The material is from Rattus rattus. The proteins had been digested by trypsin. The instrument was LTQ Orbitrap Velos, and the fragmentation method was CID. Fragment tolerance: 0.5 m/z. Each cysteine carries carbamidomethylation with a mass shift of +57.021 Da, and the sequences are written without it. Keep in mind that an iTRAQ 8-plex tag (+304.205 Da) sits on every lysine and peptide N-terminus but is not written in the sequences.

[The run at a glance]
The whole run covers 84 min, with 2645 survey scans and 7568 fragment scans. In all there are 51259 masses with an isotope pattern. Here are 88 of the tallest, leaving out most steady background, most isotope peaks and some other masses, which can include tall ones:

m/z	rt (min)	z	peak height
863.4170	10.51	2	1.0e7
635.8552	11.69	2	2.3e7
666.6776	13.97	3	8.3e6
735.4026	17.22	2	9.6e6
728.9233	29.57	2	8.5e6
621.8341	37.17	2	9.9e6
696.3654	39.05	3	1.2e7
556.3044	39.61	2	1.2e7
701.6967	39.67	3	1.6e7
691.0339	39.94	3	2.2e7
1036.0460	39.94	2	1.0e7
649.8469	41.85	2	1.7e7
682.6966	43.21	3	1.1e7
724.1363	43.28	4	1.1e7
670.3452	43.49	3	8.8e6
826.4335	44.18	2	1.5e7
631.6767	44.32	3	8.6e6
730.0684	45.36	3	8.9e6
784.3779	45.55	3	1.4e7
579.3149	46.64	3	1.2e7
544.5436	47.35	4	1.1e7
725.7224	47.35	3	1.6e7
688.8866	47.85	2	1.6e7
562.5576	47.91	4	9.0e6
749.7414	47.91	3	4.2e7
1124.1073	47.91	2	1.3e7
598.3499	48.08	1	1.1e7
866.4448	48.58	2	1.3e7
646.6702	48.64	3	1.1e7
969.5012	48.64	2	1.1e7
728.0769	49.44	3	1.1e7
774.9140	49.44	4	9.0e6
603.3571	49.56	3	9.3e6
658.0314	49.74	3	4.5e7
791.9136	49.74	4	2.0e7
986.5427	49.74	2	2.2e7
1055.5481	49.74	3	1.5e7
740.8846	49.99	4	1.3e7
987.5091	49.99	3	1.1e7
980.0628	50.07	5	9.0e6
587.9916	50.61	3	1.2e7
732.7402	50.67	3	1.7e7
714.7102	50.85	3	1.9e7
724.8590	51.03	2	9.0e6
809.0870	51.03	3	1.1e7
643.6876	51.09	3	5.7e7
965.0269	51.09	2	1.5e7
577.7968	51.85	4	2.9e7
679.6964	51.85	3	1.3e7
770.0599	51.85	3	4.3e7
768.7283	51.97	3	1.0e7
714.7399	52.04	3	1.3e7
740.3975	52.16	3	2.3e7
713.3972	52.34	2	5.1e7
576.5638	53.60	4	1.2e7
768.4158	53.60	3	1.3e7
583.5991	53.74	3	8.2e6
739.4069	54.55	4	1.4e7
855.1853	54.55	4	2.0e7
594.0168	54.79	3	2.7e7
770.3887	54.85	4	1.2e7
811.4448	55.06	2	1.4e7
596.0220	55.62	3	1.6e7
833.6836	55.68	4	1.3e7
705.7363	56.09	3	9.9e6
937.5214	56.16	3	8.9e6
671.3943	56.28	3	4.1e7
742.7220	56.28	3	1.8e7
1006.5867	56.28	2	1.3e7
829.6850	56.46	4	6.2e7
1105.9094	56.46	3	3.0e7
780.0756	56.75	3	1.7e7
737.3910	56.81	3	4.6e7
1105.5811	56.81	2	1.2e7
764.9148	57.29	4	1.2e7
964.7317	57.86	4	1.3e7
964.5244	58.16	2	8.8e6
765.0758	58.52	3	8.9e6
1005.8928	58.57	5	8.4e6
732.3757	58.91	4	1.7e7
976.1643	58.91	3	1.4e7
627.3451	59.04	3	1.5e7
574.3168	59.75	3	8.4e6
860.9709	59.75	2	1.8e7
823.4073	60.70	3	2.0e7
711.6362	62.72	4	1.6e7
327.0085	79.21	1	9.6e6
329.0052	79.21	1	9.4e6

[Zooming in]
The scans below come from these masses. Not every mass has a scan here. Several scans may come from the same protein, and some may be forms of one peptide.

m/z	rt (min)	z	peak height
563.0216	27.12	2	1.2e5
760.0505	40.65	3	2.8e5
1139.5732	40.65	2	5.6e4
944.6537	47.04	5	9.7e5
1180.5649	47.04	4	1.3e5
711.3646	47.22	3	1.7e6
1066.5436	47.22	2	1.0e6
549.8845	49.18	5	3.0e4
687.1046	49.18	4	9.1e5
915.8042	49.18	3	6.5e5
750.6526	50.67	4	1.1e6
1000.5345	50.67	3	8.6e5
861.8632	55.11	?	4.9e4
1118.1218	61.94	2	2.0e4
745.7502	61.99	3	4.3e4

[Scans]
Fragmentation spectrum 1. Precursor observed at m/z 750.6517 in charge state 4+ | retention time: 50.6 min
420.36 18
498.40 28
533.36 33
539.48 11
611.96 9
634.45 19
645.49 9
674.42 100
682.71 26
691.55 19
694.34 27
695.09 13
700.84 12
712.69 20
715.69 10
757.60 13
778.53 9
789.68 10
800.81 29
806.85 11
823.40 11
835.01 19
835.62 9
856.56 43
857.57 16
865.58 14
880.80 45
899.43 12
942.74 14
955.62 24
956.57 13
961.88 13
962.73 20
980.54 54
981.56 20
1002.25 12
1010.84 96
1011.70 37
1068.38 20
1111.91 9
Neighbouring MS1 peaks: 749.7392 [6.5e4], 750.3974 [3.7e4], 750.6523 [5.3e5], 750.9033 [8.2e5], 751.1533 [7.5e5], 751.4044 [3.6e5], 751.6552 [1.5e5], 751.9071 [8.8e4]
Annotated peaks: y4 at 498.40, y7 +DNE at 856.56, y8 +V at 955.62, y11++ +IVK at 800.81, y12++ +C at 880.80, y14++ +PY at 1010.84, y14+++ at 674.42, y15++ +D at 1068.38, y15+++ at 712.69, y16++ +S at 1111.91, y18+++ +GS at 789.68, y19+++ +T at 823.40, b1 +D at 420.36, b2 +I at 533.36, b3 +T at 634.45, b4 +G at 691.55, b5 +S at 778.53, b6 +S at 865.58, b7 +D at 980.54, b10++ +PYC at 700.84, b11++ +I at 757.60, y7 M+1 at 857.57, y8 M+1 at 956.57, b7 M+1 at 981.56
Candidate: DITGSSDPYCIVKVDNEPIIR
Est. probability: 99%
Source protein: RAS p21 protein activator 4 (Rasa4, D3ZQH9, Rattus norvegicus)

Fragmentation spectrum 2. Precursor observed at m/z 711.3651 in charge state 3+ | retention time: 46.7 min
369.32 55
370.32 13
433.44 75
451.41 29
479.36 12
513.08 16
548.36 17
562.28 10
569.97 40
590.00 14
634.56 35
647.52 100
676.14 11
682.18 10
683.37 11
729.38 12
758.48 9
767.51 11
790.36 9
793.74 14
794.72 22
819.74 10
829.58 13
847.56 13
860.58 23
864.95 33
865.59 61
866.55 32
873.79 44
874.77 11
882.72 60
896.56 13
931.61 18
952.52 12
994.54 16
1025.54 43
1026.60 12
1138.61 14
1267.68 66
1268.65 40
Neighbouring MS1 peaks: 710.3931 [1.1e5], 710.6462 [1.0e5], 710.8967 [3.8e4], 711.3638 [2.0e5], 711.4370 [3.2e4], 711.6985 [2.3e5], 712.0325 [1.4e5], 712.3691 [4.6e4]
Annotated peaks: y3 +PPR at 369.32, y8 at 865.59, y8++ at 433.44, y9 +E at 994.54, b4 at 767.51, b5 +E at 896.56, b6 +E at 1025.54, b7 +I at 1138.61, b7++ at 569.97, b8 +E at 1267.68, b8++ at 634.56, b13++ at 882.72, y3 M+1 at 370.32, y8 M+1 at 866.55, b6 M+1 at 1026.60, b8 M+1 at 1268.65
Candidate: SFEVEEIEPPNSTPPR
Est. probability: 90%
Source protein: Septin-9 (Septin9, Q9QZR6, Rattus norvegicus)

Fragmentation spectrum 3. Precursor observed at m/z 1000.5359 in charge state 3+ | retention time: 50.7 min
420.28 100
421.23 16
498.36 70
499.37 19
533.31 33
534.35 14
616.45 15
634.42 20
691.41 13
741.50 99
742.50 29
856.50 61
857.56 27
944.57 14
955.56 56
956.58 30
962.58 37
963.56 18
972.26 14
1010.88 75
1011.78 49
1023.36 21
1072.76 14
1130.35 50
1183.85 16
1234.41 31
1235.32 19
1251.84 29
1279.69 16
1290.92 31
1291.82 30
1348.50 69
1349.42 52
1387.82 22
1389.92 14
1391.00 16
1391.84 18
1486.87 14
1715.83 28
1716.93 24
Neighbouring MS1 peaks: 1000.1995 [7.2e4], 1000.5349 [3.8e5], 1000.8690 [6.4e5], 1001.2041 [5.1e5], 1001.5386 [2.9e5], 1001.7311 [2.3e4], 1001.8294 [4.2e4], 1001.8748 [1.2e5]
The same neutral mass as scan 1, at another charge and at about the same time. Shared peaks include scan 1's b1, b2, b3, b4, y4, y7, y8 and y14++.
Annotated peaks: y4 at 498.36, y6 +NE at 741.50, y7 +D at 856.50, y8 +V at 955.56, y9 +K at 1387.82, y10 +V at 1486.87, y14++ at 1010.88, y18++ at 1183.85, y19++ +T at 1234.41, y20++ +I at 1290.92, b1 +D at 420.28, b2 +I at 533.31, b3 +T at 634.42, b4 +G at 691.41, b13++ at 1023.36, b14++ +V at 1072.76, b15++ +D at 1130.35, b17++ +NE at 1251.84, b3-H2O at 616.45, b1 M+1 at 421.23, y4 M+1 at 499.37, b2 M+1 at 534.35, y6 M+1 at 742.50, y7 M+1 at 857.56, y8 M+1 at 956.58
Candidate: DITGSSDPYCIVKVDNEPIIR
Est. probability: 99%
Source protein: RAS p21 protein activator 4 (Rasa4, D3ZQH9, Rattus norvegicus)

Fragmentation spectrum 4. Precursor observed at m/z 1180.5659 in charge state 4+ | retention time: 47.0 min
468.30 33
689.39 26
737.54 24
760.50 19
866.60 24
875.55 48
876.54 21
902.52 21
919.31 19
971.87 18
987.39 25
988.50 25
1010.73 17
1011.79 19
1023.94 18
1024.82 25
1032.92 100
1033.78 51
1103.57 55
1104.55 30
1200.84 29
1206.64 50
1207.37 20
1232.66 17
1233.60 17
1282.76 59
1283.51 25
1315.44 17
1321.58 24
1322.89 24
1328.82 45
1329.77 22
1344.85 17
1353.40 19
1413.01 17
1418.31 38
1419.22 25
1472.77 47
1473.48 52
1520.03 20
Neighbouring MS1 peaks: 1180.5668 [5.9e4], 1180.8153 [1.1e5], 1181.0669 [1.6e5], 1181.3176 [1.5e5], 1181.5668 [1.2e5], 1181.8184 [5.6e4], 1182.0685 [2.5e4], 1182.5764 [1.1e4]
Annotated peaks: y7 at 737.54, y8 +E at 866.60, y24+++ at 902.52, y26+++ +AH at 971.87, y36+++ at 1282.76, b3 +YYE at 760.50, b4 +D at 875.55, b5 +L at 988.50, b6 +D at 1103.57, b7 +E at 1232.66, b20++ at 1206.64, b22++ +ED at 1328.82, y4 or b1 at 468.30, y39+++ or b36+++ at 1418.31, b4 M+1 at 876.54, b6 M+1 at 1104.55
Candidate: YYEDLDEGSSASSVAHPLEGEDARPTPTCREEEAVVPVPR
Est. probability: 90%
Source protein: Nucleoporin 214 (Nup214, D4ACK1, Rattus norvegicus)

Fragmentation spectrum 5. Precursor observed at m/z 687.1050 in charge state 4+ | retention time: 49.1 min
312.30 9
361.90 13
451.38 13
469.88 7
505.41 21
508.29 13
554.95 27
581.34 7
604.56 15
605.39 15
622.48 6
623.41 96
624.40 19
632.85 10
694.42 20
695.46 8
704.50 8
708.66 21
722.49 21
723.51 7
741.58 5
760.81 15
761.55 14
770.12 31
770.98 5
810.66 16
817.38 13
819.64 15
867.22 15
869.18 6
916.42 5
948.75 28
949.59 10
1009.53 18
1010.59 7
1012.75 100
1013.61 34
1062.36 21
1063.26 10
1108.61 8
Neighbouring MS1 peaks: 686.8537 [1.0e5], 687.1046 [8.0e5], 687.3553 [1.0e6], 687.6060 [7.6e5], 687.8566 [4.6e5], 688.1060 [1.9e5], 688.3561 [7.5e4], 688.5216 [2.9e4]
Annotated peaks: y1 +K at 451.38, y2 +G at 508.29, y3 +N[Deamidated] at 623.41, y3++ at 312.30, y4 +V at 722.49, y4++ at 361.90, y6 +YQ at 1013.61, y10++ at 741.58, y11++ +G at 770.12, y12++ +V at 819.64, y13++ +V at 869.18, b2 +EM[Oxidation] at 581.34, b3 +I at 694.42, b5++ +PF at 469.88, b6 +A at 1009.53, b6++ at 505.41, b7 +V at 1108.61, b7++ at 554.95, b8++ +V at 604.56, b9++ +G at 632.85, b13++ at 867.22, b14++ +Y at 948.75, b15++ +Q at 1012.75, b16++ +V at 1062.36, y3-H2O at 605.39, y4-H2O at 704.50, y12-H2O++ at 810.66, y3 M+1 at 624.40, b3 M+1 at 695.46, y4 M+1 at 723.51, b6 M+1 at 1010.59
Candidate: EM[Oxidation]IPFAVVGSDHEYQVN[Deamidated]GK
Est. probability: 98%
Source protein: Septin-9 (Septin9, Q9QZR6, Rattus norvegicus)

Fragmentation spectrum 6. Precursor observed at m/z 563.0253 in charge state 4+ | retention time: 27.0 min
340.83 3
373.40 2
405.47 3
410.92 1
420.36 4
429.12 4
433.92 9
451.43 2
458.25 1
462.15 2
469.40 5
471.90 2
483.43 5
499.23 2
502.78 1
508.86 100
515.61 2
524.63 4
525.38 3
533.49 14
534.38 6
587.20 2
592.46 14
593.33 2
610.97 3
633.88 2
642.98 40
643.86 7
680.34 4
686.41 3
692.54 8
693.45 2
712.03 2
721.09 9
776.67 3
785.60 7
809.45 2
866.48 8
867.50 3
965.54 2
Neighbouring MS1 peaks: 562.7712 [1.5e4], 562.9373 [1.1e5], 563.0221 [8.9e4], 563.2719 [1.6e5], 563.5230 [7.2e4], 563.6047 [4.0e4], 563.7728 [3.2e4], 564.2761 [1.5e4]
Annotated peaks: y7++ at 592.46, y8++ +T at 642.98, y9++ +V at 692.54, y10++ +G at 721.09, y11++ +E at 785.60, b1 +D at 420.36, b2 +I at 533.49, b3 +M[Oxidation] at 680.34, b5 +EG at 866.48, b5++ at 433.92, b2 M+1 at 534.38, b5 M+1 at 867.50
Candidate: DIM[Oxidation]EGVTADDHM[Dioxidation]MK
Est. probability: 45%
Other possibilities: DIM[Oxidation]EGVTADDHMM[Dioxidation]K (prob. 45%)
The peaks do not settle the modification site.
Source protein: DBIRD complex subunit ZNF326 (Zfp326, A0ABK0LL74, Rattus norvegicus)

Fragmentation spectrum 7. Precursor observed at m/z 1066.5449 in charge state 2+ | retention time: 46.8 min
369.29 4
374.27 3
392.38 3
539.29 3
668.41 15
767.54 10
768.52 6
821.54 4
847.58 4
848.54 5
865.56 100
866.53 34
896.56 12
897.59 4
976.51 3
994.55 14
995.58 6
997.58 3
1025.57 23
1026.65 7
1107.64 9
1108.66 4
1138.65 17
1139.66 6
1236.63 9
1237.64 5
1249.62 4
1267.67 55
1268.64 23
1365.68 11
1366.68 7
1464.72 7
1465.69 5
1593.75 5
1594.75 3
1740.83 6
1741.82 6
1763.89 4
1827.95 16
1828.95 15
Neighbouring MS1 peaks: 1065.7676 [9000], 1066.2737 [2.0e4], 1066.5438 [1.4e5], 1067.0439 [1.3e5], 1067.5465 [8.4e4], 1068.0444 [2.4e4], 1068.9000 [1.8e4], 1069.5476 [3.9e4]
The same neutral mass as scan 2, at another charge and at about the same time. Recurring here: that scan's b4, b5, b6, b7, b8, y3, y8 and y9.
Annotated peaks: y3 +PPR at 369.29, y8 at 865.56, y9 +E at 994.55, y10 +I at 1107.64, y11 +E at 1236.63, y12 +E at 1365.68, y13 +V at 1464.72, y14 +E at 1593.75, y15 +F at 1740.83, b1 +S at 392.38, b3 +FE at 668.41, b4 +V at 767.54, b5 +E at 896.56, b6 +E at 1025.57, b7 +I at 1138.65, b8 +E at 1267.67, b13 at 1763.89, y8-H2O at 847.58, y8-NH3 at 848.54, y9-H2O at 976.51, b8-H2O at 1249.62, a6 at 997.58, y8 M+1 at 866.53, b5 M+1 at 897.59, y9 M+1 at 995.58, b6 M+1 at 1026.65, y10 M+1 at 1108.66, b7 M+1 at 1139.66, y11 M+1 at 1237.64, b8 M+1 at 1268.64, y12 M+1 at 1366.68, y13 M+1 at 1465.69, y14 M+1 at 1594.75, y15 M+1 at 1741.82
Candidate: SFEVEEIEPPNSTPPR
Est. probability: 99%
Source protein: Septin-9 (Septin9, Q9QZR6, Rattus norvegicus)

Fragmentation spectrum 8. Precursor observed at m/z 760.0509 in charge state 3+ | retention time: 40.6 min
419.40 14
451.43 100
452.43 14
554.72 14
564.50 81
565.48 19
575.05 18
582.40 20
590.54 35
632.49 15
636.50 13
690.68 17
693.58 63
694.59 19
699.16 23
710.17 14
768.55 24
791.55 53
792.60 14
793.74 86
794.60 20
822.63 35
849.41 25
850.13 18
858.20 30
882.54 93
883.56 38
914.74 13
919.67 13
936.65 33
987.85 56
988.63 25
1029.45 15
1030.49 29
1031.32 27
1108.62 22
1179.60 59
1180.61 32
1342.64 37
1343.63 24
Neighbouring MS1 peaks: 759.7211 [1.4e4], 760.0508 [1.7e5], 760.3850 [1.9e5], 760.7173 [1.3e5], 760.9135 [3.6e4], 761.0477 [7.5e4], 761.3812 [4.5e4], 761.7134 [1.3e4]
Annotated peaks: y1 +K at 451.43, y2 +L at 564.50, y3 +E at 693.58, y4 +E at 822.63, y5 +N at 936.65, y9++ at 699.16, b1 +N at 419.40, b2 +Y at 582.40, b4 +GE at 768.55, b5 +N at 882.54, b7 +PE at 1108.62, b7++ at 554.72, b8 +A at 1179.60, b8++ at 590.54, b9 +Y at 1342.64, b11++ +NE at 793.74, b12++ +E at 858.20, b13++ +L at 914.74, y5-NH3 at 919.67, y1 M+1 at 452.43, y2 M+1 at 565.48, y3 M+1 at 694.59, b5 M+1 at 883.56, b8 M+1 at 1180.61, b9 M+1 at 1343.63
Candidate: NYGENPEAYNEELK
Est. probability: 99%
Source protein: Tyrosine-protein phosphatase non-receptor type 23 (Ptpn23, F1M951, Rattus norvegicus)

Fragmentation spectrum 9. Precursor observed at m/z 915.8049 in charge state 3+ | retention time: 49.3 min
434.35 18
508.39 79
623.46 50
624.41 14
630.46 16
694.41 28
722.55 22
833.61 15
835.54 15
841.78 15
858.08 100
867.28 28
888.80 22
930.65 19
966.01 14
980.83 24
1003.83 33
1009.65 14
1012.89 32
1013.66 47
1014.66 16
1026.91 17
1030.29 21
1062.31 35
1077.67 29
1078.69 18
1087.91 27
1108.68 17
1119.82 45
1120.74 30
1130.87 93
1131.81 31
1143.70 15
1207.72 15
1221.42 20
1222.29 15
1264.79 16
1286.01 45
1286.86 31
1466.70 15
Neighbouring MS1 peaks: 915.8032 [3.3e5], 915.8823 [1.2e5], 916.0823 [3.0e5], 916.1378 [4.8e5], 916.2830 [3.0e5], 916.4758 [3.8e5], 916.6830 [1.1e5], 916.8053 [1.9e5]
Same neutral mass as scan 5, in a different charge state and at about the same time. The peaks in common include scan 5's b7, b13++, b15++, b16++, y2, y3, y4 and y6.
Annotated peaks: y2 +GK at 508.39, y3 +N[Deamidated] at 623.46, y4 +V at 722.55, y6 +YQ at 1013.66, y16++ at 1026.91, b1 +E at 434.35, b3 +M[Oxidation]I at 694.41, b6 +PFA at 1009.65, b7 +V at 1108.68, b8 +V at 1207.72, b9 +G at 1264.79, b11 +SD at 1466.70, b13++ +HE at 867.28, b15++ +YQ at 1012.89, b16++ +V at 1062.31, b17++ +N[Deamidated] at 1119.82, y5-NH3 at 833.61, b13-H2O++ at 858.08, y3 M+1 at 624.41, y6 M+1 at 1014.66
Candidate: EM[Oxidation]IPFAVVGSDHEYQVN[Deamidated]GK
Est. probability: 95%
Source protein: Septin-9 (Septin9, Q9QZR6, Rattus norvegicus)

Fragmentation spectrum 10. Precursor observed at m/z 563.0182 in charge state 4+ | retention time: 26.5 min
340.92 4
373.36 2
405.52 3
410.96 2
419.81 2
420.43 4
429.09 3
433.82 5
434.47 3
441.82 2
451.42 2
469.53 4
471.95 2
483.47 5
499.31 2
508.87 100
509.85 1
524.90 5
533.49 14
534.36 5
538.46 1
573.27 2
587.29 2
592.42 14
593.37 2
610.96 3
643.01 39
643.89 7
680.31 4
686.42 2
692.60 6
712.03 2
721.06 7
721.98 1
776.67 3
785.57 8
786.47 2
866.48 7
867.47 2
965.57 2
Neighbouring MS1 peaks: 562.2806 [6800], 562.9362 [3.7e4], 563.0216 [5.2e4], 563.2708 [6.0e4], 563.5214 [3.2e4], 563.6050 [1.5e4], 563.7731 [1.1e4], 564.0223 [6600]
Annotated peaks: y1 +K at 451.42, y3++ +MM[Dioxidation] at 373.36, y7++ at 592.42, y8++ +T at 643.01, y9++ +V at 692.60, y10++ +G at 721.06, y11++ +E at 785.57, b1 +D at 420.43, b2 +I at 533.49, b3 +M[Oxidation] at 680.31, b5 +EG at 866.48, b7-H2O++ at 524.90, b2 M+1 at 534.36, b5 M+1 at 867.47
Candidate: DIM[Oxidation]EGVTADDHMM[Dioxidation]K
Est. probability: 45%
Other possibilities: DIM[Oxidation]EGVTADDHM[Dioxidation]MK (prob. 45%)
The peaks do not settle the modification site.
Source protein: DBIRD complex subunit ZNF326 (Zfp326, A0ABK0LL74, Rattus norvegicus)

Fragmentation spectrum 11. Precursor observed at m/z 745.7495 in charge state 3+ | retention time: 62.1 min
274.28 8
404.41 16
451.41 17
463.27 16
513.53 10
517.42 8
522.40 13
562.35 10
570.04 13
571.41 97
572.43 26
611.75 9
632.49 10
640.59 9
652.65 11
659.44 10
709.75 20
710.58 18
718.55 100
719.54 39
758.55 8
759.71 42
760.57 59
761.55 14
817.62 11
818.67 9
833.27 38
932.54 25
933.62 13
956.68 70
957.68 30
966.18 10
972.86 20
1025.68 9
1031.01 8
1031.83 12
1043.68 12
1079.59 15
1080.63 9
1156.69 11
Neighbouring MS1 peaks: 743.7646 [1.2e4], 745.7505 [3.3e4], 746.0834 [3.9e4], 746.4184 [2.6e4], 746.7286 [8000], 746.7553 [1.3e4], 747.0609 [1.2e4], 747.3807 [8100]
Annotated peaks: y2 +VR at 274.28, y5 +PTV at 571.41, y6 +F at 718.55, y7 +V at 817.62, y8 +D at 932.54, y9 +M[Oxidation] at 1079.59, y11++ +SL at 640.59, b1 +V at 404.41, b2 +L at 517.42, b3 +D at 632.49, b4 +Q at 760.57, b6 +PV at 956.68, b7 +S at 1043.68, b7++ at 522.40, b8 +L at 1156.69, b9++ +M[Oxidation] at 652.65, b11++ +DV at 759.71, b12++ +F at 833.27, b7-H2O at 1025.68, b8-H2O++ at 570.04, b15-H2O++ at 972.86, y5 M+1 at 572.43, y6 M+1 at 719.54, b4 M+1 at 761.55, y8 M+1 at 933.62, b6 M+1 at 957.68, y9 M+1 at 1080.63
Candidate: VLDQPVSLM[Oxidation]DVFPTVVR
Est. probability: 99%
Source protein: Steryl-sulfatase (Arsl, Q32KK0, Rattus norvegicus)

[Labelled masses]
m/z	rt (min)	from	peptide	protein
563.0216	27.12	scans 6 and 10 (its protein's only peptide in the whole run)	DIM[Oxidation]EGVTADDHM[Dioxidation]MK (site uncertain)	Zfp326 (rests on one peptide)
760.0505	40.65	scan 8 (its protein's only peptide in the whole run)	NYGENPEAYNEELK	Ptpn23 (rests on one peptide)
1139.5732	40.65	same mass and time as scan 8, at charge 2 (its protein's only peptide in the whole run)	NYGENPEAYNEELK	Ptpn23 (rests on one peptide)
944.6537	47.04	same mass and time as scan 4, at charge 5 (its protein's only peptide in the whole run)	YYEDLDEGSSASSVAHPLEGEDARPTPTCREEEAVVPVPR	Nup214 (rests on one peptide)
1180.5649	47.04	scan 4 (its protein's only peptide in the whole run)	YYEDLDEGSSASSVAHPLEGEDARPTPTCREEEAVVPVPR	Nup214 (rests on one peptide)
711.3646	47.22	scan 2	SFEVEEIEPPNSTPPR	Septin9
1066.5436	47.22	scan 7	SFEVEEIEPPNSTPPR	Septin9
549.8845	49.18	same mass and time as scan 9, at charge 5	EM[Oxidation]IPFAVVGSDHEYQVN[Deamidated]GK	Septin9
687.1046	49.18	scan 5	EM[Oxidation]IPFAVVGSDHEYQVN[Deamidated]GK	Septin9
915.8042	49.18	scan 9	EM[Oxidation]IPFAVVGSDHEYQVN[Deamidated]GK	Septin9
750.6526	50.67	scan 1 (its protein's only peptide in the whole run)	DITGSSDPYCIVKVDNEPIIR	Rasa4 (rests on one peptide)
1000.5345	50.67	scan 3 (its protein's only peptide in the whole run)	DITGSSDPYCIVKVDNEPIIR	Rasa4 (rests on one peptide)
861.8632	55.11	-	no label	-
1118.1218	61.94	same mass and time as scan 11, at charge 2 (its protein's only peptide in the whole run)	VLDQPVSLM[Oxidation]DVFPTVVR	Arsl (rests on one peptide)
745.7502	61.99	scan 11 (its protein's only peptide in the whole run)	VLDQPVSLM[Oxidation]DVFPTVVR	Arsl (rests on one peptide)

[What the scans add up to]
- Scans 2, 5, 7 and 9: 2 peptides of Septin-9 (Septin9, Q9QZR6, Rattus norvegicus). These scans cover residues 12-27 and 472-490 of its 564 residues.